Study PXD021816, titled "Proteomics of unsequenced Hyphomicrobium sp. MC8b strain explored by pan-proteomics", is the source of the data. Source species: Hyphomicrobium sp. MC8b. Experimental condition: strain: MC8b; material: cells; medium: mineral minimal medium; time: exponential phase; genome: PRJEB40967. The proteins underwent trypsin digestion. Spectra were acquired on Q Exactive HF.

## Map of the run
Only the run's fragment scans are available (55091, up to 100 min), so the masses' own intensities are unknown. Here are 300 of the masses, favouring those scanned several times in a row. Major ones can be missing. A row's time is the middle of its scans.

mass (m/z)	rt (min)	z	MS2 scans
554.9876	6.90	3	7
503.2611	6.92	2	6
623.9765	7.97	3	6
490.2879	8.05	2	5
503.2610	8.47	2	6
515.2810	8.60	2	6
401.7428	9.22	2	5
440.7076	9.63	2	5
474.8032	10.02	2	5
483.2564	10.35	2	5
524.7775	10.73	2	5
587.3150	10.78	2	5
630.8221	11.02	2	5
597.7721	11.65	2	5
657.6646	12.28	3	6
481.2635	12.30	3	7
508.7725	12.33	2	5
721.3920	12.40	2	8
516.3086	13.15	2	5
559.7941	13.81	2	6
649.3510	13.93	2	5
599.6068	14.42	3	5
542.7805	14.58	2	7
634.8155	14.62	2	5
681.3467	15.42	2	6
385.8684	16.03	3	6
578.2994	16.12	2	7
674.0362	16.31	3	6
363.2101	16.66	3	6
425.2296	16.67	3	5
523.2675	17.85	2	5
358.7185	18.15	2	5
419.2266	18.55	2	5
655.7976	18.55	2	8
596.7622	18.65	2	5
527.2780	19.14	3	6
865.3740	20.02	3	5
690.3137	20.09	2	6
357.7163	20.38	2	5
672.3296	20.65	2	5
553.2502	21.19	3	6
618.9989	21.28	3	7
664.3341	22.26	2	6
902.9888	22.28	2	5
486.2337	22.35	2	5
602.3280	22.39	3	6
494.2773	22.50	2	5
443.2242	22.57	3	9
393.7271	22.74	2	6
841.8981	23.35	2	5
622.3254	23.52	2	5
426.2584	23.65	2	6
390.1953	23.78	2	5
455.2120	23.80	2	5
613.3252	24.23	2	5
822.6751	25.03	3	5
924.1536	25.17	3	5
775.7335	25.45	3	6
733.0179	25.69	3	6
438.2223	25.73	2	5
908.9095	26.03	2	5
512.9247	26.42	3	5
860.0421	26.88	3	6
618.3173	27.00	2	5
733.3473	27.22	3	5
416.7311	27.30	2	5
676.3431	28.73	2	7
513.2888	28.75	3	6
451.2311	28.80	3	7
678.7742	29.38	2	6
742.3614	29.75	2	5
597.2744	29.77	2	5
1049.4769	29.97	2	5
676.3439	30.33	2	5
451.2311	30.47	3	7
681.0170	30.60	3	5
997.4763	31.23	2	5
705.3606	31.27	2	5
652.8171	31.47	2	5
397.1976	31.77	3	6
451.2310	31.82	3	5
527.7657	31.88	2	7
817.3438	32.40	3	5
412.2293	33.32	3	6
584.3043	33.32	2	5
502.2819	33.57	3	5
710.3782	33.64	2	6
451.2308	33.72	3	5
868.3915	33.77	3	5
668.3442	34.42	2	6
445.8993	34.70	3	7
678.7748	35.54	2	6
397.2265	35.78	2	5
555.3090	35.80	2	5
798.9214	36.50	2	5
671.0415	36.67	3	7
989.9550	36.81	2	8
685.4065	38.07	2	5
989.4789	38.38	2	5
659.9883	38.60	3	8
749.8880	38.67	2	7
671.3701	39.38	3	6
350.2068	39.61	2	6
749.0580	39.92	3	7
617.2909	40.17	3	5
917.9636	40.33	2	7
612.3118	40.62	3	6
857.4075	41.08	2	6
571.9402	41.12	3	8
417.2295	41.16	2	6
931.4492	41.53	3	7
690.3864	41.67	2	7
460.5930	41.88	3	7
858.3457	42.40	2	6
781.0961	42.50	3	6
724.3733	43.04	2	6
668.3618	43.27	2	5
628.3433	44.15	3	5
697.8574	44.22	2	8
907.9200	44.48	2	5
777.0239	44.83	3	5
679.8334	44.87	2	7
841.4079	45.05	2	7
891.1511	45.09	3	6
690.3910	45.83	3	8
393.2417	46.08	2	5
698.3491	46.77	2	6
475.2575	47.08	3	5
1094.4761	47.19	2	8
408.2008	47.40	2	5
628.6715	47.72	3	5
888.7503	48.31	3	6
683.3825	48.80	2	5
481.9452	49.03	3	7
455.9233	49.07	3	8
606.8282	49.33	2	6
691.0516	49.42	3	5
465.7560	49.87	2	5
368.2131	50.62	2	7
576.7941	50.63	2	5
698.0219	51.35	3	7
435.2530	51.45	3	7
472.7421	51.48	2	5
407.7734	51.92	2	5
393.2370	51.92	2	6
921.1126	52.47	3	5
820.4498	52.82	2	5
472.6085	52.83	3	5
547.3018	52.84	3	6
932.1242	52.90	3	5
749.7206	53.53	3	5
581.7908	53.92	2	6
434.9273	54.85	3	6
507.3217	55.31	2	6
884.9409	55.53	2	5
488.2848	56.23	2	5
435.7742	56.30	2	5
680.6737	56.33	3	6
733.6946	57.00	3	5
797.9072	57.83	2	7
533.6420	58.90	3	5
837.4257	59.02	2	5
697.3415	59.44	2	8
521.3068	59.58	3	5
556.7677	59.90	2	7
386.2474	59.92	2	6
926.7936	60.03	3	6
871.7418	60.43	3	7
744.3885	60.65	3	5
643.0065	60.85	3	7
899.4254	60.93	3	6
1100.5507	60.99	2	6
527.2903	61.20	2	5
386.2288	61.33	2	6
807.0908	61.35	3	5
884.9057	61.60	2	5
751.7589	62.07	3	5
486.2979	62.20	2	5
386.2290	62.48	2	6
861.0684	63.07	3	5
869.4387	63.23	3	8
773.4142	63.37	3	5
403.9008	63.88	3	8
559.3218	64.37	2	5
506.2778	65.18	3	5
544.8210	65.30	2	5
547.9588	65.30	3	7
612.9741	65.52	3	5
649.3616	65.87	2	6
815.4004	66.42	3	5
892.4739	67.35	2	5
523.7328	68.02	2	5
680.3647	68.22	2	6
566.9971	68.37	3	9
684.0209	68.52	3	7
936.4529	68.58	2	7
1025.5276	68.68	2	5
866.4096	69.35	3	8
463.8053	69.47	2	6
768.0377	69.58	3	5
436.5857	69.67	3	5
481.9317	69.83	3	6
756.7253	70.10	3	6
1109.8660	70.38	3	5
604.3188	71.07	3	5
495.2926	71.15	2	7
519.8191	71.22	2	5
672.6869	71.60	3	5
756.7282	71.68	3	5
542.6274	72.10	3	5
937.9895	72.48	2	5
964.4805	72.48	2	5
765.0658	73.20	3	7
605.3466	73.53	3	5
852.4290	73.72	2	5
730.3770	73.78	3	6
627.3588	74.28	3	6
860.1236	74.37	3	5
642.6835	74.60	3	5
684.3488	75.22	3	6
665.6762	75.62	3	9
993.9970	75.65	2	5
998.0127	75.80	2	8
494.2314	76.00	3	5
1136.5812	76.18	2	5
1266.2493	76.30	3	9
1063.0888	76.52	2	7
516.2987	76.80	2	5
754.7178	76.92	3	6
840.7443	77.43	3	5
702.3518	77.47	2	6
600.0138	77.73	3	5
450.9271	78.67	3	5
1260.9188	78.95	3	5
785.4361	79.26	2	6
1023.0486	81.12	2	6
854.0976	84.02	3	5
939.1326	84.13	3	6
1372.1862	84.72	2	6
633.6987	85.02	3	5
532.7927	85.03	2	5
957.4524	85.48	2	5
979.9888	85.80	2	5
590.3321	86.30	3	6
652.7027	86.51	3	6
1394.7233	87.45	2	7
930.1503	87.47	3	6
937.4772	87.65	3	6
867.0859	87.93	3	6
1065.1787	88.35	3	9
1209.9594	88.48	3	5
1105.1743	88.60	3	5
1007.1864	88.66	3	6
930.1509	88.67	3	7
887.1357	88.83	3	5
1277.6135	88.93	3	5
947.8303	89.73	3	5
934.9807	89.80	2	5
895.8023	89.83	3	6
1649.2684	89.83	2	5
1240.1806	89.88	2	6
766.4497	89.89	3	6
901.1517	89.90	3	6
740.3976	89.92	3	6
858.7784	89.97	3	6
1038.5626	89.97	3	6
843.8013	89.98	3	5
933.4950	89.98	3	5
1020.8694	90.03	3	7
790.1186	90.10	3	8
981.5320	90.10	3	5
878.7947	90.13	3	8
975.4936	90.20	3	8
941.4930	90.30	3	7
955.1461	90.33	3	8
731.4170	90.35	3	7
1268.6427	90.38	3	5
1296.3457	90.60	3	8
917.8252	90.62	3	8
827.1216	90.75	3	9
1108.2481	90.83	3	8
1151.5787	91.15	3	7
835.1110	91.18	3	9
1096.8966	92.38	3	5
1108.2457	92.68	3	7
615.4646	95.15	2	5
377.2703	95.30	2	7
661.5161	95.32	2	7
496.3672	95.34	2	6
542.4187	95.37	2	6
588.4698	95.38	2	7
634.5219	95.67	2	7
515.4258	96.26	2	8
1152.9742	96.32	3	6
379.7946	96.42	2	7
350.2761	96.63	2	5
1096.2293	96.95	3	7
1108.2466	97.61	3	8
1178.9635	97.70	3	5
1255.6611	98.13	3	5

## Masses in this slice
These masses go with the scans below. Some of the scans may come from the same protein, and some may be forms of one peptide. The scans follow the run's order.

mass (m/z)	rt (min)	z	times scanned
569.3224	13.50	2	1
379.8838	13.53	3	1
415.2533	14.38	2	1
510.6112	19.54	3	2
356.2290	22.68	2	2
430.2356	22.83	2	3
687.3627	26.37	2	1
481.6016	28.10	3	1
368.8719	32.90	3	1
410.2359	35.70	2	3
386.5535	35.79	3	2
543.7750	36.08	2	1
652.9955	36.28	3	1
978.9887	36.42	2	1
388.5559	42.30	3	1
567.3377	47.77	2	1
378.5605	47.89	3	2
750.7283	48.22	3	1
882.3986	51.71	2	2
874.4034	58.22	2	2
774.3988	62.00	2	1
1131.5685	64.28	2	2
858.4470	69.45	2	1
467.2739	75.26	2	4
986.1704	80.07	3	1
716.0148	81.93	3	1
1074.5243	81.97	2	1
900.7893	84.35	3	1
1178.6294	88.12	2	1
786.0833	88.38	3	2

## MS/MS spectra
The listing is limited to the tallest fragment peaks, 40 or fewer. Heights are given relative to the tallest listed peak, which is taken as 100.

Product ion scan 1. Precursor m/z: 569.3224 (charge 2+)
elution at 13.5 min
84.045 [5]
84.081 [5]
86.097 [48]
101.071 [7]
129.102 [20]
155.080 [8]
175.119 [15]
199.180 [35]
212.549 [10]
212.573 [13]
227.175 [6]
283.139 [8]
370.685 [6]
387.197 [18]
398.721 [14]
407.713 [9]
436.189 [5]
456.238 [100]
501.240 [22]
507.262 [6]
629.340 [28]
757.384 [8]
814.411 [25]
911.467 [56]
Peak assignments: 387.197: y3 +PRD; 501.240: y4 +N; 629.340: y5 +K; 757.384: y6 +Q; 814.411: y7 +G; 407.713: y7++; 911.467: y8 +P; 456.238: y8++; 227.175: b2 +LL; 370.685: y6-NH3++; 199.180: a2; 155.080: PG internal; 283.139: PGQ internal; 84.045: imm. Q-NH3; 84.081: imm. K-NH3; 86.097: imm. L/I; 101.071: imm. Q
Peptide matches:
1. LLPGQKNPRD, almost certain, 99%

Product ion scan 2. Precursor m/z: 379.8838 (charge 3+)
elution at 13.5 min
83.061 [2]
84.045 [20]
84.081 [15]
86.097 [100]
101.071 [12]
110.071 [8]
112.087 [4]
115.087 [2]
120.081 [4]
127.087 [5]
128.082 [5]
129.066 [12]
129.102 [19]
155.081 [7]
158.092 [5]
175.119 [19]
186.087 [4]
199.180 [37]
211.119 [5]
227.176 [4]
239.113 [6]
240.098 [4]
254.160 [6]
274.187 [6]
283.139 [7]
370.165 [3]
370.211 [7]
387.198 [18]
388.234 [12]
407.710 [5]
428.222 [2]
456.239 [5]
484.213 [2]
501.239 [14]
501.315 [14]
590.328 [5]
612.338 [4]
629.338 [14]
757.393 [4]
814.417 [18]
The same neutral mass as scan 1, in a different charge state and at about the same time. The peaks in common include scan 1's b2, y3, y4, y5, y6, y7, y7++ and y8++.
Peak assignments: 387.198: y3 +PRD; 501.239: y4 +N; 629.338: y5 +K; 757.393: y6 +Q; 814.417: y7 +G; 407.710: y7++; 456.239: y8++ +P; 227.176: b2 +LL; 370.165: y3-NH3; 484.213: y4-NH3; 199.180: a2; 127.087: PG-CO internal; 155.081: PG internal; 158.092: GQ-CO internal; 186.087: GQ internal; 254.160: PR internal; 283.139: PGQ internal; 428.222: GQKN internal; 84.045: imm. Q-NH3; 84.081: imm. K-NH3; 86.097: imm. L/I; 101.071: imm. Q; 112.087: imm. R-NH3
Peptide matches:
1. LLPGQKNPRD, almost certain, 99%

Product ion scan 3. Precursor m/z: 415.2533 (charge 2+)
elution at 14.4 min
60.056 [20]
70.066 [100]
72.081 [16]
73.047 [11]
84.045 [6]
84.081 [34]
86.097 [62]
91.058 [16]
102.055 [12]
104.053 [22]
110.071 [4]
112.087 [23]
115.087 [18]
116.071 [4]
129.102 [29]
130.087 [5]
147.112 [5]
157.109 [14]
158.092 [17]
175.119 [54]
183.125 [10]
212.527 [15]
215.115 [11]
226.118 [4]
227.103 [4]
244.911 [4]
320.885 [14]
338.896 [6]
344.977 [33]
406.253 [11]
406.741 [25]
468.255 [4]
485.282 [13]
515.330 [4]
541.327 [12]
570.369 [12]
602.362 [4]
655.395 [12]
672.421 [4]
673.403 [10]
Peak assignments: 175.119: y1 +R; 515.330: y5; 602.362: y6 +S; 673.403: y7 +A; 485.282: b5; 157.109: y1-H2O; 158.092: y1-NH3; 215.115: y2-NH3; 468.255: b5-NH3; 406.741: p-NH3++; 86.097: imm. L/I; 112.087: imm. R-NH3
Peptide matches:
1. RASIGIGR, highly likely, 85%
2. RAEGKLR, less likely, 5%
More than one sequence is compatible with the scan.

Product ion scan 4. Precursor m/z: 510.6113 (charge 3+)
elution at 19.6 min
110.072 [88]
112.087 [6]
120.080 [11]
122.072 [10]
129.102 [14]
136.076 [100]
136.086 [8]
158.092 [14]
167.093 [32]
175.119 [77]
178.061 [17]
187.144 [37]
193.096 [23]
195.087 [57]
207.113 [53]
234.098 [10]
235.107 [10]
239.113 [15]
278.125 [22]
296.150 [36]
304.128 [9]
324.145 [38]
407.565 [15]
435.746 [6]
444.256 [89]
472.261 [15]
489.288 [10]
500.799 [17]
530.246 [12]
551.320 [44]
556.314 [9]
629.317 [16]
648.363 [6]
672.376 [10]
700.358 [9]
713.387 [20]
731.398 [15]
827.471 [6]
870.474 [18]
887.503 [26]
Peak assignments: 175.119: y1 +R; 489.288: y4 +ASR; 887.503: y8; 444.256: y8++; 500.799: y9++ +I; 551.320: y10++ +T; 648.363: y12++ +GH; 235.107: b2 +AY; 158.092: y1-NH3; 472.261: y4-NH3; 672.376: y6-NH3; 870.474: y8-NH3; 435.746: y8-NH3++; 207.113: a2; 167.093: GH-CO internal; 195.087: GH internal; 239.113: HT internal; 110.072: imm. H; 112.087: imm. R-NH3; 136.076: imm. Y
Peptide matches:
1. AYGHTIPTTVASRR, highly likely, 90%

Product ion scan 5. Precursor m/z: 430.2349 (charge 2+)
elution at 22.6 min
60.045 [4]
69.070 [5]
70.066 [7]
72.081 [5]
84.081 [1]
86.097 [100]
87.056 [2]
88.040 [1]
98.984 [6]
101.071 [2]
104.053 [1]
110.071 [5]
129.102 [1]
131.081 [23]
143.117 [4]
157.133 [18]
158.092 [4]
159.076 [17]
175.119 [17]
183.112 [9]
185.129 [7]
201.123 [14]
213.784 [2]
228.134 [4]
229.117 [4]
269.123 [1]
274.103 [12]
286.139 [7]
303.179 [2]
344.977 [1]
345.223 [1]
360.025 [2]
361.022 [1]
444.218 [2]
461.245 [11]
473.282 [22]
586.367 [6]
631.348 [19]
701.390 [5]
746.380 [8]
Peak assignments: 175.119: y1 +R; 303.179: y2 +Q; 461.245: y4 +GT; 631.348: y6 +GL; 746.380: y7 +D; 229.117: b2 +ID; 286.139: b3 +G; 158.092: y1-NH3; 444.218: y4-NH3; 201.123: a2; 131.081: GT-CO internal; 159.076: GT internal; 228.134: GLG internal; 86.097: imm. L/I; 88.040: imm. D; 101.071: imm. Q
Peptide matches:
1. IDGLGTQR, highly likely, 90%

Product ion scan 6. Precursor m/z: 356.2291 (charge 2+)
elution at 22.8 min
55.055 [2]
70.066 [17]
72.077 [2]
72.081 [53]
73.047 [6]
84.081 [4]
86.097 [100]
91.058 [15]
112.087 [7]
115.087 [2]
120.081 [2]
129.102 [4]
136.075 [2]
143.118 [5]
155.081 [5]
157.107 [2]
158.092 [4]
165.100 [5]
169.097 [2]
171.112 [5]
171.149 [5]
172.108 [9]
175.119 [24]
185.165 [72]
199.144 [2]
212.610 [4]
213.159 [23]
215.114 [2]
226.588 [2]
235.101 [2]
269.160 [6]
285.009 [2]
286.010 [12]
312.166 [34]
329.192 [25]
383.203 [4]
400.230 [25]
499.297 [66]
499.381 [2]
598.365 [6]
Peak assignments: 175.119: y1 +R; 329.192: y3 +PG; 400.230: y4 +A; 499.297: y5 +V; 598.365: y6 +V; 213.159: b2 +LV; 157.107: y1-H2O; 158.092: y1-NH3; 215.114: y2-NH3; 312.166: y3-NH3; 383.203: y4-NH3; 185.165: a2; 143.118: VA-CO internal; 155.081: PG internal; 169.097: AP internal; 171.112: VA internal; 171.149: VV-CO internal; 199.144: VV internal; 70.066: imm. P; 72.081: imm. V; 86.097: imm. L/I; 112.087: imm. R-NH3
Peptide matches:
1. LVVAPGR, almost certain, 99%

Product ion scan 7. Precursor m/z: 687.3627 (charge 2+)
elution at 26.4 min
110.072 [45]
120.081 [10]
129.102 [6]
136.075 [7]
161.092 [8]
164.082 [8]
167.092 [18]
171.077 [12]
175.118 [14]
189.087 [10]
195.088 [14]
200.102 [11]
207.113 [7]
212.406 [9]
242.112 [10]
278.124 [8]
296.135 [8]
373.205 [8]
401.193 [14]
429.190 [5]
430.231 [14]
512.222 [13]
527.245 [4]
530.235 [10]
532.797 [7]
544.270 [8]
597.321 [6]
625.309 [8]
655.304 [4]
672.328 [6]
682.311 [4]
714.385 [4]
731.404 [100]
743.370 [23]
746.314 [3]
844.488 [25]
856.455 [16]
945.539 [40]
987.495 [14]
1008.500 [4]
Peak assignments: 175.118: y1 +R; 731.404: y7; 844.488: y8 +I; 945.539: y9 +T; 429.190: b4; 530.235: b5 +T; 532.797: y10-H2O++; 512.222: b5-H2O; 625.309: b6-H2O; 207.113: a2; 401.193: a4; 167.092: GH-CO internal; 195.088: GH internal; 278.124: GHT-H2O internal; 296.135: GHT internal; 373.205: TTVA internal; 110.072: imm. H; 136.075: imm. Y
Peptide matches:
1. AYGHTIPTTVASR, highly likely, 90%

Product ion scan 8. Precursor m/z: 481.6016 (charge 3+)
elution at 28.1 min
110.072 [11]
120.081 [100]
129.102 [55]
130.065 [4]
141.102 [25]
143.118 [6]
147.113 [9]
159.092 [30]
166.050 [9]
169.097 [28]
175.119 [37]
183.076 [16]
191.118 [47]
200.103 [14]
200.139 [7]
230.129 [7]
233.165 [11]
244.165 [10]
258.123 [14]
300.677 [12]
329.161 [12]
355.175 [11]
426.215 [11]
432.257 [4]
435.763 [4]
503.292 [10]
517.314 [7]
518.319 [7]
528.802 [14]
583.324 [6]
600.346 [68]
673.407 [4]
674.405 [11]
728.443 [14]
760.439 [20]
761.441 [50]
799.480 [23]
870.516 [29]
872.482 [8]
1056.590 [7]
Peak assignments: 175.119: y1 +R; 432.257: y3 +KD(me); 503.292: y4 +A; 600.346: y5 +P; 300.677: y5++; 728.443: y6 +K; 799.480: y7 +A; 870.516: y8 +A; 435.763: y8++; 1056.590: y9 +W; 528.802: y9++; 583.324: y5-NH3; 191.118: a2; 141.102: PA-CO internal; 169.097: PA internal; 200.139: AK internal; 230.129: AW-CO internal; 258.123: AW internal; 329.161: AWA internal; 355.175: PAW internal; 426.215: PAWA internal; 120.081: imm. F; 159.092: imm. W
Peptide matches:
1. AFPAWAAKPAKD(me)R, more likely than not, 70%
2. AFPAWAAKPAK(me)DR, less likely, 20%
Localization is not certain.

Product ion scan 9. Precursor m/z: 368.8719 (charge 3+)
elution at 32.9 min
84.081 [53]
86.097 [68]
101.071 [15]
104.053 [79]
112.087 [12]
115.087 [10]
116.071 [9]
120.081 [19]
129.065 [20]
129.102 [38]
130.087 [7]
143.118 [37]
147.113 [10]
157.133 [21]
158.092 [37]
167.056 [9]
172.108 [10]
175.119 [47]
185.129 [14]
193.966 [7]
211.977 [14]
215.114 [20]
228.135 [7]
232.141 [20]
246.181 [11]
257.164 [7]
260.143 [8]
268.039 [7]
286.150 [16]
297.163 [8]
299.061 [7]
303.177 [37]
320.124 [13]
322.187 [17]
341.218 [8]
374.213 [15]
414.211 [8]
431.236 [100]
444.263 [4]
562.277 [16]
Peak assignments: 175.119: y1 +R; 232.141: y2 +G; 303.177: y3 +A; 374.213: y4 +A; 431.236: y5 +G; 562.277: y6 +M; 260.143: b2 +MK; 444.263: b4 +IA; 158.092: y1-NH3; 215.114: y2-NH3; 286.150: y3-NH3; 414.211: y5-NH3; 101.071: GA-CO internal; 129.065: GA internal; 157.133: IA-CO internal; 185.129: IA internal; 84.081: imm. K-NH3; 86.097: imm. L/I; 104.053: imm. M; 112.087: imm. R-NH3
Peptide matches:
1. MKIAVMGAAGR, almost certain, 98%

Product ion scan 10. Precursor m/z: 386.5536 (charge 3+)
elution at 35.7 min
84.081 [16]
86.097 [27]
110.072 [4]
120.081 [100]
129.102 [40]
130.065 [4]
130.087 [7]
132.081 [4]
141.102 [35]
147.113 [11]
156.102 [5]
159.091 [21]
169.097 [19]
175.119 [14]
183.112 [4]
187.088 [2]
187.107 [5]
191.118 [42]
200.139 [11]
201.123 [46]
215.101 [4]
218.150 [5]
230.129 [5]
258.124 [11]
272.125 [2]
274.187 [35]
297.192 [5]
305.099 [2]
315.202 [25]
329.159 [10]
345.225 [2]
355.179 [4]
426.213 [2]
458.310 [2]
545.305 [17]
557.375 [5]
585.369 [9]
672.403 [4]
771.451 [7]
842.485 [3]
Peak assignments: 147.113: y1 +K; 218.150: y2 +A; 315.202: y3 +P; 585.369: y6 +AAK; 771.451: y7 +W; 842.485: y8 +A; 129.102: y1-H2O; 130.087: y1-NH3; 200.139: y2-H2O; 201.123: y2-NH3; 297.192: y3-H2O; 191.118: a2; 141.102: PA-CO internal; 169.097: PA internal; 230.129: AW-CO internal; 258.124: AW internal; 329.159: AWA internal; 355.179: PAW internal; 426.213: PAWA internal; 84.081: imm. K-NH3; 120.081: imm. F; 159.091: imm. W
Peptide matches:
1. AFPAWAAKPAK, almost certain, 98%

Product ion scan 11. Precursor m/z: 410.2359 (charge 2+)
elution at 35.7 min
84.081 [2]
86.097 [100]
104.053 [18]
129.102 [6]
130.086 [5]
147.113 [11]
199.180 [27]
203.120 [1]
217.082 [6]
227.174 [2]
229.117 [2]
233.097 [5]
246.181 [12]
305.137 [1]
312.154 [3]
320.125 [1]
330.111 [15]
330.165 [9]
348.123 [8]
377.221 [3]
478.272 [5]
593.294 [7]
Peak assignments: 147.113: y1 +K; 246.181: y2 +V; 377.221: y3 +M; 478.272: y4 +T; 593.294: y5 +D; 227.174: b2 +LI; 129.102: y1-H2O; 130.086: y1-NH3; 199.180: a2; 217.082: DT internal; 229.117: ID internal; 233.097: TM internal; 312.154: IDT-H2O internal; 330.111: DTM-H2O internal; 330.165: IDT internal; 348.123: DTM internal; 84.081: imm. K-NH3; 86.097: imm. L/I; 104.053: imm. M
Peptide matches:
1. LIDTMVK, almost certain, 99%

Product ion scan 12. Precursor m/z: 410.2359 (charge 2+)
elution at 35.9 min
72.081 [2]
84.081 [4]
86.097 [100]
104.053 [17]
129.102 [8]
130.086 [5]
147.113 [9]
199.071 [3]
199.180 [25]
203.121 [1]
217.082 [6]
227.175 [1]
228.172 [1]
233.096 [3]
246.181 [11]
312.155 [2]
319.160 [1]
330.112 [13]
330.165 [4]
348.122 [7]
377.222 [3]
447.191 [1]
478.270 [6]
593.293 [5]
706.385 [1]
Same precursor as scan 11 and at about the same time. Shared peaks include scan 11's b2, y1, y2, y3, y4 and y5.
Peak assignments: 147.113: y1 +K; 246.181: y2 +V; 377.222: y3 +M; 478.270: y4 +T; 593.293: y5 +D; 706.385: y6 +I; 227.175: b2 +LI; 129.102: y1-H2O; 130.086: y1-NH3; 228.172: y2-H2O; 199.180: a2; 199.071: DT-H2O internal; 217.082: DT internal; 233.096: TM internal; 312.155: IDT-H2O internal; 330.112: DTM-H2O internal; 330.165: IDT internal; 348.122: DTM internal; 447.191: DTMV internal; 72.081: imm. V; 84.081: imm. K-NH3; 86.097: imm. L/I; 104.053: imm. M
Peptide matches:
1. LIDTMVK, almost certain, 99%

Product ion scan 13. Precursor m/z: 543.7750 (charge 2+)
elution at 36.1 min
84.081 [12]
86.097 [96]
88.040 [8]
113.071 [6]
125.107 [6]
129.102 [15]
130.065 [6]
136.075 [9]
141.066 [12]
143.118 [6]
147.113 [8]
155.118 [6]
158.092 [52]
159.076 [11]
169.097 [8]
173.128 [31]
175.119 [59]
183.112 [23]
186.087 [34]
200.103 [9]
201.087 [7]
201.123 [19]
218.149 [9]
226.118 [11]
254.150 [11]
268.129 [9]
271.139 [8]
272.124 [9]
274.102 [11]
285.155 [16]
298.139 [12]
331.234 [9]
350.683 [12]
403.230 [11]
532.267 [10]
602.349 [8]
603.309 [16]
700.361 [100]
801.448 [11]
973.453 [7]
Peak assignments: 175.119: y1 +R; 403.230: y3 +ID; 532.267: y4 +E; 603.309: y5 +A; 700.361: y6 +P; 350.683: y6++; 973.453: y9 +TGD; 158.092: y1-NH3; 254.150: b3-H2O; 141.066: TG-H2O internal; 159.076: TG internal; 169.097: PA internal; 201.087: AE internal; 274.102: TGD internal; 298.139: PAE internal; 86.097: imm. L/I; 88.040: imm. D
Peptide matches:
1. LTGDPAEIDR, almost certain, 99%

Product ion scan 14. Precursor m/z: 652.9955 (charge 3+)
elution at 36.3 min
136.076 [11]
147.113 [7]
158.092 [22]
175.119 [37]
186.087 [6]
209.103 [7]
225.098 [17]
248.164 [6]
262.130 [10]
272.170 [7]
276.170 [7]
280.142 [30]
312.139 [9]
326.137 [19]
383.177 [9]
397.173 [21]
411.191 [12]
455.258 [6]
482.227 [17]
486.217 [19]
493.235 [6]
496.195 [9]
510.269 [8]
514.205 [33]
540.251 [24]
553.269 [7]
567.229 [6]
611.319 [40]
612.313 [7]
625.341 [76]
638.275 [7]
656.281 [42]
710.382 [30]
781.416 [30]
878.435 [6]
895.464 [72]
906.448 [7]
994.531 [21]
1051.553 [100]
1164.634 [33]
Peak assignments: 175.119: y1 +R; 276.170: y2 +T; 510.269: y4 +YA; 611.319: y5 +T; 710.382: y6 +V; 781.416: y7 +A; 895.464: y8 +N; 994.531: y9 +V; 1051.553: y10 +G; 1164.634: y11 +L; 280.142: b3 +AAH; 656.281: b7; 397.173: b8++ +H; 482.227: b10++ +LG; 158.092: y1-NH3; 493.235: y4-NH3; 878.435: y8-NH3; 262.130: b3-H2O; 567.229: b6-H2O; 638.275: b7-H2O; 186.087: NA internal; 209.103: AH internal; 225.098: HS internal; 136.076: imm. Y
Peptide matches:
1. AAHSSMAHLGVNAVTYATR, almost certain, 99%

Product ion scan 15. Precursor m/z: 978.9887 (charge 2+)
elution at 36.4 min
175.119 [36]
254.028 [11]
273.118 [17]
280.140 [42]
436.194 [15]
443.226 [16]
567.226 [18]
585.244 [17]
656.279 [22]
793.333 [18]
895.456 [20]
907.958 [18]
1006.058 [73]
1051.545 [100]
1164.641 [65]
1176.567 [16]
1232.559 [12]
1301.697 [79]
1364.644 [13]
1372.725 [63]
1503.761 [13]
The same neutral mass as scan 14, in a different charge state and at about the same time. The peaks in common include scan 14's b3, b7, y1, y8, y10 and y11.
Peak assignments: 175.119: y1 +R; 895.456: y8; 1051.545: y10 +GV; 1164.641: y11 +L; 1301.697: y12 +H; 1372.725: y13 +A; 1503.761: y14 +M; 907.958: y17++ +HSS; 280.140: b3 +AAH; 585.244: b6 +SSM; 656.279: b7 +A; 793.333: b8 +H; 1176.567: b12; 436.194: b5-H2O; 567.226: b6-H2O
Peptide matches:
1. AAHSSMAHLGVNAVTYATR, almost certain, 99%

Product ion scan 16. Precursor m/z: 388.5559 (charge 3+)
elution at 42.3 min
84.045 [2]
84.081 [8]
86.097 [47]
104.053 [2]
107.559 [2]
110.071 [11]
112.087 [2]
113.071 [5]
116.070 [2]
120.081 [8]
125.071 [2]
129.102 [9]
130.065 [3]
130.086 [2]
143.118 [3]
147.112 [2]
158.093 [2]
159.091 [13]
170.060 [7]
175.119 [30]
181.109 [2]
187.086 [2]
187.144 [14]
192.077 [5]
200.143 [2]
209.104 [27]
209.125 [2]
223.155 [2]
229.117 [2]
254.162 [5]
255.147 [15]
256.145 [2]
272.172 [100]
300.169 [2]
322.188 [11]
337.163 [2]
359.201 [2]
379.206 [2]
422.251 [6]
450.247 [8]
Peak assignments: nothing assigned
Peptide matches: no confident match

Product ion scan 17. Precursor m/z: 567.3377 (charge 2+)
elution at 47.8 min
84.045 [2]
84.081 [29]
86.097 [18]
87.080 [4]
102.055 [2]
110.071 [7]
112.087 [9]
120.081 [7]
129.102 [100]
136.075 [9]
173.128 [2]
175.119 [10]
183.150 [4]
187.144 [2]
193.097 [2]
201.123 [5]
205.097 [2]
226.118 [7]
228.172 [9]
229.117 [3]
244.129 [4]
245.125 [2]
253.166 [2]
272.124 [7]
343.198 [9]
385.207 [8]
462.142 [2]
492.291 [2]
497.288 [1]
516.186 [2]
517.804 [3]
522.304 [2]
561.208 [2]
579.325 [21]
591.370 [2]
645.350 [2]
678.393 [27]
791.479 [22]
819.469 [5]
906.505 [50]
Peak assignments: 522.304: y4; 579.325: y5 +G; 678.393: y6 +V; 791.479: y7 +I; 906.505: y8 +D; 517.804: y9++ +K; 228.172: b2 +VK; 343.198: b3 +D; 245.125: y2-NH3; 201.123: DI-CO internal; 205.097: GF internal; 229.117: DI internal; 244.129: KD internal; 385.207: DIVG internal; 84.081: imm. K-NH3; 86.097: imm. L/I; 112.087: imm. R-NH3; 120.081: imm. F
Peptide matches:
1. VKDIVGFIRS, almost certain, 99%

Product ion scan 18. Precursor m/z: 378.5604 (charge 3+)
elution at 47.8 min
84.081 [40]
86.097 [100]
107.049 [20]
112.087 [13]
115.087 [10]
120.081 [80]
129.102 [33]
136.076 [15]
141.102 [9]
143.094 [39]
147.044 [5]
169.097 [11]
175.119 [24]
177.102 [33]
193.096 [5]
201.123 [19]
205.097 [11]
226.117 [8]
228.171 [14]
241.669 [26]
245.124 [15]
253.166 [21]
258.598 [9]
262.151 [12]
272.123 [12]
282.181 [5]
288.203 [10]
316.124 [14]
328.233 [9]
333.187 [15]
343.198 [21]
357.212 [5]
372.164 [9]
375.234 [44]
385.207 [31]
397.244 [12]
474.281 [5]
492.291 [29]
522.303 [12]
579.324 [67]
The same neutral mass as scan 17, at another charge and at about the same time. The peaks in common include that scan's b2, b3, y4 and y5.
Peak assignments: 262.151: y2 +RS; 375.234: y3 +I; 522.303: y4 +F; 579.324: y5 +G; 228.171: b2 +VK; 343.198: b3 +D; 245.124: y2-NH3; 177.102: GF-CO internal; 205.097: GF internal; 357.212: KDI internal; 385.207: DIVG internal; 474.281: GFIR internal; 84.081: imm. K-NH3; 86.097: imm. L/I; 112.087: imm. R-NH3; 120.081: imm. F
Peptide matches:
1. VKDIVGFIRS, almost certain, 99%

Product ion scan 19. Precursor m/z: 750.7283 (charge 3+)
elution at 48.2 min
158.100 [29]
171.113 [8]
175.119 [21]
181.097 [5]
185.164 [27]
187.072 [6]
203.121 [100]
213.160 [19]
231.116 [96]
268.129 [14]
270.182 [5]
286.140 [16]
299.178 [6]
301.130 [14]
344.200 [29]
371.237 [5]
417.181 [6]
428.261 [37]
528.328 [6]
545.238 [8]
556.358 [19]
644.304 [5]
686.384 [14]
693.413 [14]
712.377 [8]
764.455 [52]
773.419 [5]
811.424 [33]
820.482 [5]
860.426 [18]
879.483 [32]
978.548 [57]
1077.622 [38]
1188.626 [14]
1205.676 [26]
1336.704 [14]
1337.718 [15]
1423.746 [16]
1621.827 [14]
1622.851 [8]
Peak assignments: 175.119: y1 +R; 371.237: y3 +PV; 428.261: y4 +G; 556.358: y5 +K; 693.413: y6 +H; 764.455: y7 +A; 879.483: y8 +D; 978.548: y9 +V; 1077.622: y10 +V; 1205.676: y11 +Q; 1336.704: y12 +M; 1423.746: y13 +S; 712.377: y13++; 1621.827: y15 +PT; 811.424: y15++; 231.116: b2 +MV; 344.200: b3 +I; 1188.626: y11-NH3; 203.121: a2; 185.164: VI-CO internal; 187.072: GE internal; 213.160: VI internal; 268.129: VGE-H2O internal; 270.182: IVG internal; 286.140: VGE internal; 417.181: PTSM internal; 545.238: PTSMQ internal; 644.304: PTSMQV internal; 1337.718: y12 isotope
Peptide matches:
1. MVIVGEPTSMQVVDAHKGPVR, almost certain, 99%

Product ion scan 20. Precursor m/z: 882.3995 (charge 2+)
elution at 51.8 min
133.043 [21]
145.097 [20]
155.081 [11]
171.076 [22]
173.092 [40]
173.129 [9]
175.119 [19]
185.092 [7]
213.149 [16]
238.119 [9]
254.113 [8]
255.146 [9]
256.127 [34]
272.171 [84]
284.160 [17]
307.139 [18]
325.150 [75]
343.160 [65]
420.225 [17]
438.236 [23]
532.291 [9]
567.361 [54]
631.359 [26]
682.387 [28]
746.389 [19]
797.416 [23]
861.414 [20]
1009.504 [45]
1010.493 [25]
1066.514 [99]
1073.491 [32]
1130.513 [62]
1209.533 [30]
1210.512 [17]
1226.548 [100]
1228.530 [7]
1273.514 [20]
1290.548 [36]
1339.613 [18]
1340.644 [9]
Peak assignments: 175.119: y1 +R; 272.171: y2 +P; 532.291: y4 +M(ox)I; 631.359: y5 +V; 746.389: y6 +D; 861.414: y7 +D; 1073.491: y9 +PD; 1130.513: y10 +G; 1290.548: y11 +C(cam); 173.092: b2 +AT; 255.146: y2-NH3; 567.361: y5-CH4SO; 682.387: y6-CH4SO; 797.416: y7-CH4SO; 1066.514: y10-CH4SO; 1226.548: y11-CH4SO; 1273.514: y11-NH3; 155.081: b2-H2O; 256.127: b3-H2O; 343.160: b4-H2O; 145.097: a2; 133.043: imm. C(cam)
Peptide matches:
1. ATTSIC(cam)GPDDDVM(ox)IPR, almost certain, 99%

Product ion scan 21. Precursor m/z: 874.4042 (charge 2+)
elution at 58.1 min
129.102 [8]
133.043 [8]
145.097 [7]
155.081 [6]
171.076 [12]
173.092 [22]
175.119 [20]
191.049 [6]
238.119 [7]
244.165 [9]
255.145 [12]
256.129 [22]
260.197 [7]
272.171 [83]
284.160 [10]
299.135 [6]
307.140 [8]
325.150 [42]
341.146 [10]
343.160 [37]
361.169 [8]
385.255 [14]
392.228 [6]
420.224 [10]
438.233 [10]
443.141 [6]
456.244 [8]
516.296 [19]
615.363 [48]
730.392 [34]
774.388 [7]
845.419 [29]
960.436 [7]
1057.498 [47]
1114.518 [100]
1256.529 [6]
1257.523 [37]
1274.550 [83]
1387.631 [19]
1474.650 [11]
Against scan 20, this peptide measures about 15.99 Da lighter. Recurring here: that scan's b2, y1 and y2. Moved by the same mass: that scan's y4 to 516.296, y5 to 615.363, y6 to 730.392, y7 to 845.419, y9 to 1057.498.
Peak assignments: 175.119: y1 +R; 272.171: y2 +P; 385.255: y3 +I; 516.296: y4 +M; 615.363: y5 +V; 730.392: y6 +D; 845.419: y7 +D; 960.436: y8 +D; 1057.498: y9 +P; 1114.518: y10 +G; 1274.550: y11 +C(cam); 1387.631: y12 +I; 173.092: b2 +AT; 361.169: b4 +TS; 255.145: y2-NH3; 1256.529: y11-H2O; 1257.523: y11-NH3; 155.081: b2-H2O; 256.129: b3-H2O; 343.160: b4-H2O; 456.244: b5-H2O; 145.097: a2; 443.141: PDDD internal; 133.043: imm. C(cam)
Peptide matches:
1. ATTSIC(cam)GPDDDVMIPR, almost certain, 99%

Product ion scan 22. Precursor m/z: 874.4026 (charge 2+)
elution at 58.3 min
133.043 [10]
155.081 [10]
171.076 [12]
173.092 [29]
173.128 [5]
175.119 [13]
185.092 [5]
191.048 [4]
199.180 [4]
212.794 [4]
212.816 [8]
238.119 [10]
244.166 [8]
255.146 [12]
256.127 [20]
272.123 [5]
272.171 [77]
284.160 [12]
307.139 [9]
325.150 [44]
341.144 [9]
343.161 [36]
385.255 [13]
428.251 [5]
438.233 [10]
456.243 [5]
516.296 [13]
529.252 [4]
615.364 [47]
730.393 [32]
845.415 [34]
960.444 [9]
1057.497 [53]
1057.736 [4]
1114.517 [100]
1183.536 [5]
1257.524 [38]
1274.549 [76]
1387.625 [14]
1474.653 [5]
The same precursor as scan 21 and at about the same time. Shared peaks include scan 21's y5, y6, y7, y8, y9, y10, y11 and y12.
Peak assignments: 175.119: y1 +R; 272.171: y2 +P; 385.255: y3 +I; 516.296: y4 +M; 615.364: y5 +V; 730.393: y6 +D; 845.415: y7 +D; 960.444: y8 +D; 1057.497: y9 +P; 529.252: y9++; 1114.517: y10 +G; 1274.549: y11 +C(cam); 1387.625: y12 +I; 1474.653: y13 +S; 173.092: b2 +AT; 255.146: y2-NH3; 1257.524: y11-NH3; 155.081: b2-H2O; 256.127: b3-H2O; 343.161: b4-H2O; 456.243: b5-H2O; 133.043: imm. C(cam)
Peptide matches:
1. ATTSIC(cam)GPDDDVMIPR, almost certain, 99%

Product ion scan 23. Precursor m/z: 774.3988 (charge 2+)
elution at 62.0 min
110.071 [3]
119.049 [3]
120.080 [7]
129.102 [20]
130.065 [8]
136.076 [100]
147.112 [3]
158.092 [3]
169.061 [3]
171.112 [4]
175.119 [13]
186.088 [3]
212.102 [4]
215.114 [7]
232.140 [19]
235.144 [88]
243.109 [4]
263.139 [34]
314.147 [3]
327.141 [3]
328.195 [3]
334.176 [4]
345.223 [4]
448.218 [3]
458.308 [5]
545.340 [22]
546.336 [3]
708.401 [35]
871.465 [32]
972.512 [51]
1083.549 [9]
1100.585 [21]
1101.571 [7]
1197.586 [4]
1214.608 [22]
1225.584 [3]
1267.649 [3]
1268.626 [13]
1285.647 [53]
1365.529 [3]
Peak assignments: 175.119: y1 +R; 232.140: y2 +G; 345.223: y3 +I; 458.308: y4 +L; 545.340: y5 +S; 708.401: y6 +Y; 871.465: y7 +Y; 972.512: y8 +T; 1214.608: y10 +NQ; 1285.647: y11 +A; 263.139: b2 +YV; 334.176: b3 +A; 448.218: b4 +N; 158.092: y1-NH3; 215.114: y2-NH3; 328.195: y3-NH3; 1083.549: y9-NH3; 1197.586: y10-NH3; 1267.649: y11-H2O; 1268.626: y11-NH3; 235.144: a2; 171.112: VA internal; 186.088: AN internal; 243.109: NQ internal; 314.147: ANQ internal; 136.076: imm. Y
Peptide matches:
1. YVANQTYYSLIGR, about even, 50%
2. YVANQTYYSLLGR, about even, 50%
The I/L forms fit the peaks equally well.

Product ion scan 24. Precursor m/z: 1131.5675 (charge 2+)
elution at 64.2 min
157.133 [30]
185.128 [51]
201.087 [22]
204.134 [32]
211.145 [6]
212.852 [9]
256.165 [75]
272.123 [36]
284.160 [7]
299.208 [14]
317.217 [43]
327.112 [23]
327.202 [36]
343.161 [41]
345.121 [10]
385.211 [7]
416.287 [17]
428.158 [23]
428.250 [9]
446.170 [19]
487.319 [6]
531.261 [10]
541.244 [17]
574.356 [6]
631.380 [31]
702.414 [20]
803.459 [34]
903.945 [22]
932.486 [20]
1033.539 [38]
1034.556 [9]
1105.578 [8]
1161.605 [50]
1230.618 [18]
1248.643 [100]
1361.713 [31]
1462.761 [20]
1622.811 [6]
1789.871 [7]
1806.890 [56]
Peak assignments: 204.134: y2 +GK; 317.217: y3 +L; 416.287: y4 +V; 185.128: b2 +AI; 256.165: b3 +A; 327.202: b4 +A; 299.208: y3-H2O; 157.133: a2; 272.123: AAE internal; 343.161: TPGS internal
Peptide matches:
1. AIAAEPGC(cam)TVSGATETPGSSVLGK via the M+2 peak, highly likely, 85%
2. none of these, less likely, 15%

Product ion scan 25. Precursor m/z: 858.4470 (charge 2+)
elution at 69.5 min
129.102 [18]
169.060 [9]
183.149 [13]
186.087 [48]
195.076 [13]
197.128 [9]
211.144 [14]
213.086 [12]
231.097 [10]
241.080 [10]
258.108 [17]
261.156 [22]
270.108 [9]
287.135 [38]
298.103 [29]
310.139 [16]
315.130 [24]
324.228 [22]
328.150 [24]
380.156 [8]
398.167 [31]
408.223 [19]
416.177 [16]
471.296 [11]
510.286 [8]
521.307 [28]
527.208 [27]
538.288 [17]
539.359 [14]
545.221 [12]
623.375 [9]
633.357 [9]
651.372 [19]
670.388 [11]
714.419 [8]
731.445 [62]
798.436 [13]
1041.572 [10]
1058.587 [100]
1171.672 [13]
Peak assignments: 261.156: y2 +NK; 408.223: y3 +F; 521.307: y4 +L; 731.445: y6 +PI; 1058.587: y9 +PTE; 1171.672: y10 +I; 231.097: b2 +ET; 416.177: b4 +GQ; 545.221: b5 +E; 129.102: y1-H2O; 714.419: y6-NH3; 213.086: b2-H2O; 270.108: b3-H2O; 398.167: b4-H2O; 527.208: b5-H2O; 183.149: IP-CO internal; 186.087: GQ internal; 211.144: IP internal; 258.108: QE internal; 287.135: TGQ internal; 310.139: PTE-H2O internal; 315.130: GQE internal; 324.228: PIL internal; 328.150: PTE internal; 471.296: PILF internal; 538.288: PTEPI internal; 651.372: PTEPIL internal
Peptide matches:
1. ETGQEIPTEPILFNK, almost certain, 99%

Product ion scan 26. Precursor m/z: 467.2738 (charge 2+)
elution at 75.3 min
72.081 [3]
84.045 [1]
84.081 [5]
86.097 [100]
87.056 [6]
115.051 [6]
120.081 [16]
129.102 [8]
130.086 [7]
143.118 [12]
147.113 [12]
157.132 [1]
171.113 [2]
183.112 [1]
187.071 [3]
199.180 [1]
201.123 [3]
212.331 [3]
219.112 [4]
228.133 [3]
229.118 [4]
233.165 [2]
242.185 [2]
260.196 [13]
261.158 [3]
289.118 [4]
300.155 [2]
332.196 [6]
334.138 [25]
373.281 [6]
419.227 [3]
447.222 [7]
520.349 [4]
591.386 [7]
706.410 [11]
Peak assignments: 147.113: y1 +K; 260.196: y2 +L; 373.281: y3 +L; 520.349: y4 +F; 591.386: y5 +A; 706.410: y6 +D; 115.051: b2 +GG; 228.133: b3 +L; 129.102: y1-H2O; 130.086: y1-NH3; 242.185: y2-H2O; 87.056: a2; 143.118: GL-CO internal; 171.113: GL internal; 187.071: DA internal; 201.123: LD-CO internal; 219.112: AF internal; 229.118: LD internal; 233.165: FL-CO internal; 261.158: FL internal; 300.155: LDA internal; 332.196: AFL internal; 334.138: DAF internal; 447.222: LDAF internal; 84.081: imm. K-NH3; 86.097: imm. L/I; 120.081: imm. F
Peptide matches:
1. GGLDAFLLK, almost certain, 99%

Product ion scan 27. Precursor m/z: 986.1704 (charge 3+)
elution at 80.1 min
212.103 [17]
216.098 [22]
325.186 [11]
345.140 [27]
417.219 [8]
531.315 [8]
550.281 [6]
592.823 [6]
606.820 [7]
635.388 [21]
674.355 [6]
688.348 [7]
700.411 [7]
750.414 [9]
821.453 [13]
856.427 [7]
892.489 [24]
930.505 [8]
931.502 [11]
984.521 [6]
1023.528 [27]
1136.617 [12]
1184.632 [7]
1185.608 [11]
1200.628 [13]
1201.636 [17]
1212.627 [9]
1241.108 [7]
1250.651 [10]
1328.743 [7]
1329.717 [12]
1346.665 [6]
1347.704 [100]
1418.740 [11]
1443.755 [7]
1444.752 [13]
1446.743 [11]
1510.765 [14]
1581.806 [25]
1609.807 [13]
Peak assignments: 635.388: y5; 750.414: y6 +D; 821.453: y7 +A; 892.489: y8 +A; 1023.528: y9 +M; 1136.617: y10 +L; 1250.651: y11 +N; 1347.704: y12 +P; 674.355: y12++; 1510.765: y13 +Y; 1581.806: y14 +A; 856.427: b8; 550.281: b11++ +SVG; 1212.627: b12 +L; 606.820: b12++; 688.348: b13++ +Y; 1446.743: b14 +A; 1609.807: b15 +Y; 1329.717: y12-H2O; 1184.632: a12; 1418.740: a14; 212.103: PN internal; 325.186: PNL internal
Peptide matches:
1. AGKDREQASVGLYAYPNLMAADILAYR, almost certain, 99%

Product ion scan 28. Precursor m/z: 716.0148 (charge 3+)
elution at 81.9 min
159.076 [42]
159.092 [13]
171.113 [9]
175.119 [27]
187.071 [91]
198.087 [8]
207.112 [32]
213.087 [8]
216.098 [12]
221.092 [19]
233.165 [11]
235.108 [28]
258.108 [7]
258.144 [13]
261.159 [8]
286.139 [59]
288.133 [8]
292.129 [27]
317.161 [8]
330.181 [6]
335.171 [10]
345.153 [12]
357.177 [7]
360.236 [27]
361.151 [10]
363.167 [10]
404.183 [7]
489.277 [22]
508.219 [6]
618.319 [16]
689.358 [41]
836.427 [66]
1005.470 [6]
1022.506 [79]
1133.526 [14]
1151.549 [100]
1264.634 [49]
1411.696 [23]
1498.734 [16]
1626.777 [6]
Peak assignments: 175.119: y1 +R; 360.236: y3 +GK; 489.277: y4 +E; 618.319: y5 +E; 689.358: y6 +A; 836.427: y7 +F; 1022.506: y8 +W; 1151.549: y9 +E; 1264.634: y10 +I; 1411.696: y11 +F; 1498.734: y12 +S; 1626.777: y14 +GA; 187.071: b2 +GE; 286.139: b3 +V; 357.177: b4 +A; 1005.470: y8-NH3; 159.076: a2; 258.144: a3; 171.113: VA internal; 198.087: GAS-H2O internal; 207.112: AY-CO internal; 216.098: GAS internal; 221.092: YG internal; 233.165: FI-CO internal; 235.108: AY internal; 261.159: FI internal; 292.129: AYG internal; 363.167: AYGA internal; 159.092: imm. W
Peptide matches:
1. GEVAYGASFIEWFAEEGKR, almost certain, 99%

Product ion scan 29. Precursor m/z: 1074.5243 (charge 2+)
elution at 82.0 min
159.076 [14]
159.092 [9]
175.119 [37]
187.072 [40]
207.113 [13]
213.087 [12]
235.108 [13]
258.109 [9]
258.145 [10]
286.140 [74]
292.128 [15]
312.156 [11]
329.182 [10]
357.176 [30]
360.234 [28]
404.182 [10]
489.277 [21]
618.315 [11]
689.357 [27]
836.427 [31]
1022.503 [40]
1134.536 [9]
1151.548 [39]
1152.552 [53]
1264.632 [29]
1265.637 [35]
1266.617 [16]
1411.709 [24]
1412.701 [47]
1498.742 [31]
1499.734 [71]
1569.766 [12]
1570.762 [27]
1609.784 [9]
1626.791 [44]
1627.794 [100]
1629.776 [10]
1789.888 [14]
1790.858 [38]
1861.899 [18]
Peak assignments: 175.119: y1 +R; 360.234: y3 +GK; 489.277: y4 +E; 618.315: y5 +E; 689.357: y6 +A; 836.427: y7 +F; 1022.503: y8 +W; 1151.548: y9 +E; 1264.632: y10 +I; 1411.709: y11 +F; 1498.742: y12 +S; 1569.766: y13 +A; 1626.791: y14 +G; 187.072: b2 +GE; 286.140: b3 +V; 357.176: b4 +A; 159.076: a2; 258.145: a3; 329.182: a4; 207.113: AY-CO internal; 235.108: AY internal; 292.128: AYG internal; 159.092: imm. W; 1152.552: y9 isotope; 1265.637: y10 isotope; 1412.701: y11 isotope; 1499.734: y12 isotope; 1570.762: y13 isotope; 1627.794: y14 isotope
Peptide matches:
1. GEVAYGASFIEWFAEEGKR via the M+2 peak, almost certain, 99%

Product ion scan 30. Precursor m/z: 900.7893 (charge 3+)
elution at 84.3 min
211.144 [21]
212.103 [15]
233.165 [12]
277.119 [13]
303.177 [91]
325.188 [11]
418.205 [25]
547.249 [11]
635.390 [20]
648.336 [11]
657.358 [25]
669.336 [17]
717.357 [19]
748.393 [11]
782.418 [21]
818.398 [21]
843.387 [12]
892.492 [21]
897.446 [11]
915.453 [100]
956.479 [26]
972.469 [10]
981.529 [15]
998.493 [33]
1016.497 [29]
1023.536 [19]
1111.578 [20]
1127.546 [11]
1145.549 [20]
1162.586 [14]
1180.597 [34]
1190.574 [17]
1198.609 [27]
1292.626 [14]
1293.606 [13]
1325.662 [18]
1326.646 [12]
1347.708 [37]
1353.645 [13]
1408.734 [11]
Relative to scan 27, the neutral mass is about 256.14 Da lighter. Recurring here: scan 27's y5, y8, y9 and y12. Moved by the same mass: scan 27's b12 to 956.479 (b9 here), b14 to 1190.574 (b11 here), b15 to 1353.645 (b12 here).
Peak assignments: 635.390: y5; 892.492: y8 +AAD; 1023.536: y9 +M; 1347.708: y12 +PNL; 843.387: b8; 956.479: b9 +L; 1190.574: b11 +YA; 1353.645: b12 +Y; 782.418: y14-H2O++; 1162.586: a11; 325.188: PNL internal
Peptide matches:
1. DREQASVGLYAYPNLMAADILAYR, highly likely, 90%

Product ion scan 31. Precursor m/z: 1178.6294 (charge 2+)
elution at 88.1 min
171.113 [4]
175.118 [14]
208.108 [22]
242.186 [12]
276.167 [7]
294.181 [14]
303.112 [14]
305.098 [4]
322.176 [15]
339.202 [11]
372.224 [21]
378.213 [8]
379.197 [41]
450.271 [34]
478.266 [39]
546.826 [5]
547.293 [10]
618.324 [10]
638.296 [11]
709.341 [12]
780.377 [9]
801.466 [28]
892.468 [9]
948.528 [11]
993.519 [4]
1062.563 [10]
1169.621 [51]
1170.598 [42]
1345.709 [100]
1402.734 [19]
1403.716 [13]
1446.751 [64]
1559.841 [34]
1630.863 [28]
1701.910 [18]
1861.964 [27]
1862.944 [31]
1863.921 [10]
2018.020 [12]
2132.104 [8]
Peak assignments: 175.118: y1 +R; 276.167: y2 +T; 801.466: y7; 948.528: y8 +F; 1062.563: y9 +N; 1345.709: y11 +PW; 1446.751: y12 +T; 1559.841: y13 +I; 1630.863: y14 +A; 1701.910: y15 +A; 1861.964: y16 +C(cam); 2018.020: y18 +GV; 339.202: b3 +QPI; 372.224: y3-NH3; 208.108: b2-H2O; 322.176: b3-NH3; 378.213: b4-H2O; 379.197: b4-NH3; 478.266: b5-NH3; 638.296: b6-NH3; 709.341: b7-NH3; 780.377: b8-NH3; 892.468: b9-H2O; 993.519: b10-H2O; 1169.621: p-H2O++; 171.113: IG internal; 303.112: C(cam)AA internal
Peptide matches:
1. QPIGVC(cam)AAITPWNFPIAMITR, highly likely, 90%

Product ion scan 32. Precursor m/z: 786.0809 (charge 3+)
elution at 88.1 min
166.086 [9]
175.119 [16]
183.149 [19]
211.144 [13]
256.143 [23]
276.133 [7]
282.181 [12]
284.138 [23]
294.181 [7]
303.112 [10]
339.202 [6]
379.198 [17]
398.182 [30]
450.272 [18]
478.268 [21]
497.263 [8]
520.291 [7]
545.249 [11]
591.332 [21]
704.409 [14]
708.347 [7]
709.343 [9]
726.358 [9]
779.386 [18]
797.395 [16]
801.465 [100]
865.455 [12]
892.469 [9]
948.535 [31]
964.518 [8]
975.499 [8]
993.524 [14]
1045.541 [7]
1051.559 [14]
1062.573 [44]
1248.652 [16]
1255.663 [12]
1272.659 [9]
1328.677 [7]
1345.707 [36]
Same neutral mass as scan 31, at another charge and at about the same time. The peaks in common include scan 31's b3, y1, y7, y8, y9 and y11.
Peak assignments: 175.119: y1 +R; 520.291: y4 +MIT; 591.332: y5 +A; 704.409: y6 +I; 801.465: y7 +P; 948.535: y8 +F; 1062.573: y9 +N; 1248.652: y10 +W; 1345.707: y11 +P; 339.202: b3 +QPI; 726.358: b7; 797.395: b8 +A; 1045.541: y9-NH3; 1328.677: y11-NH3; 379.198: b4-NH3; 478.268: b5-NH3; 708.347: b7-H2O; 779.386: b8-H2O; 892.469: b9-H2O; 993.524: b10-H2O; 183.149: PI-CO internal; 211.144: PI internal; 256.143: PW-CO internal; 282.181: PIA internal; 284.138: PW internal; 303.112: C(cam)AA internal; 398.182: PWN internal; 545.249: PWNF internal
Peptide matches:
1. QPIGVC(cam)AAITPWNFPIAMITR, almost certain, 99%

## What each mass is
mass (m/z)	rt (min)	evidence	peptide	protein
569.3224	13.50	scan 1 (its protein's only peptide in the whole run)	LLPGQKNPRD	Cell pole-organizing protein PopZ (A0A1I7NEK7) (rests on one peptide)
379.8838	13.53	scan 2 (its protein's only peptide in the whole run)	LLPGQKNPRD	Cell pole-organizing protein PopZ (A0A1I7NEK7) (rests on one peptide)
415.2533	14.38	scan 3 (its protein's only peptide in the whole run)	RASIGIGR	L-aminopeptidase/D-esterase (A0A1I7N3L2) (rests on one peptide)
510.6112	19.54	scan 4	AYGHTIPTTVASRR	Succinate semialdehyde dehydrogenase (A0A1I7NF50)
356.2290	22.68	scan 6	LVVAPGR	Succinate semialdehyde dehydrogenase (A0A1I7NF50)
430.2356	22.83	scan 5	IDGLGTQR	Ureidoglycolate lyase (N0BGE7)
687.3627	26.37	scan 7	AYGHTIPTTVASR	Succinate semialdehyde dehydrogenase (A0A1I7NF50)
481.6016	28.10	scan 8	AFPAWAAKPAKD(me)R (site uncertain)	Succinate semialdehyde dehydrogenase (A0A1I7NF50)
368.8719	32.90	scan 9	MKIAVMGAAGR	dapB
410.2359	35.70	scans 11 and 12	LIDTMVK	-
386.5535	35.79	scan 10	AFPAWAAKPAK	Succinate semialdehyde dehydrogenase (A0A1I7NF50)
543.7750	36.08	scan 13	LTGDPAEIDR	trpS
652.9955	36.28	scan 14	AAHSSMAHLGVNAVTYATR	Acetylornithine deacetylase (A0A1I7MTH2)
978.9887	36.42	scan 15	AAHSSMAHLGVNAVTYATR	Acetylornithine deacetylase (A0A1I7MTH2)
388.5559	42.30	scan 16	unknown	-
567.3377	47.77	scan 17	VKDIVGFIRS	trpS
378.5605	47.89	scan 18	VKDIVGFIRS	trpS
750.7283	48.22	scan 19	MVIVGEPTSMQVVDAHKGPVR	Acetylornithine deacetylase (A0A1I7MTH2)
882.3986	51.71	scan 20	ATTSIC(cam)GPDDDVM(ox)IPR	Ureidoglycolate lyase (N0BGE7)
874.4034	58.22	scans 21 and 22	ATTSIC(cam)GPDDDVMIPR	Ureidoglycolate lyase (N0BGE7)
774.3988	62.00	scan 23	YVANQTYYSLIGR (I or L uncertain)	Aldo/keto reductase (N0B9D5)
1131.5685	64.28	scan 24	AIAAEPGC(cam)TVSGATETPGSSVLGK via the M+2 peak	dapB
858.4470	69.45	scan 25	ETGQEIPTEPILFNK	Ureidoglycolate lyase (N0BGE7)
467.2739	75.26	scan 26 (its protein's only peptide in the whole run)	GGLDAFLLK	rpmB (rests on one peptide)
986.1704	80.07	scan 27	AGKDREQASVGLYAYPNLMAADILAYR	trpS
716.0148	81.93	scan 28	GEVAYGASFIEWFAEEGKR	Succinate semialdehyde dehydrogenase (A0A1I7NF50)
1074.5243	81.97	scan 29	GEVAYGASFIEWFAEEGKR via the M+2 peak	Succinate semialdehyde dehydrogenase (A0A1I7NF50)
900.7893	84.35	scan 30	DREQASVGLYAYPNLMAADILAYR	trpS
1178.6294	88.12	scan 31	QPIGVC(cam)AAITPWNFPIAMITR	Succinate semialdehyde dehydrogenase (A0A1I7NF50)
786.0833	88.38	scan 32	QPIGVC(cam)AAITPWNFPIAMITR	Succinate semialdehyde dehydrogenase (A0A1I7NF50)

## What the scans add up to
- Scans 4, 6, 7, 8, 10, 28, 29, 31 and 32: 7 peptides of Succinate semialdehyde dehydrogenase (SAMN04488557_1913, A0A1I7NF50, Hyphomicrobium facile). These scans cover residues 58-70, 105-137, 143-163 and 315-321 of its 484 residues.
- Scans 5, 20, 21, 22 and 25: 3 peptides of Ureidoglycolate lyase (HYPDE_37693, N0BGE7, Hyphomicrobium denitrificans). These scans cover residues 86-116 and 267-274 of its 282 residues.
- Scans 9 and 24: 2 peptides of 4-hydroxy-tetrahydrodipicolinate reductase (dapB, A0A1I7NSU6, Hyphomicrobium facile). These scans cover residues 1-11 and 19-42 of its 265 residues.
- Scans 13, 17, 18, 27 and 30: 4 peptides of Tryptophan--tRNA ligase (trpS, A0A1I7NTX0, Hyphomicrobium facile). These scans cover residues 115-141, 307-316 and 336-345 of its 345 residues.
- Scans 14, 15 and 19: 2 peptides of Acetylornithine deacetylase (SAMN04488557_0041, A0A1I7MTH2, Hyphomicrobium facile). These scans cover residues 164-184 and 193-211 of its 389 residues.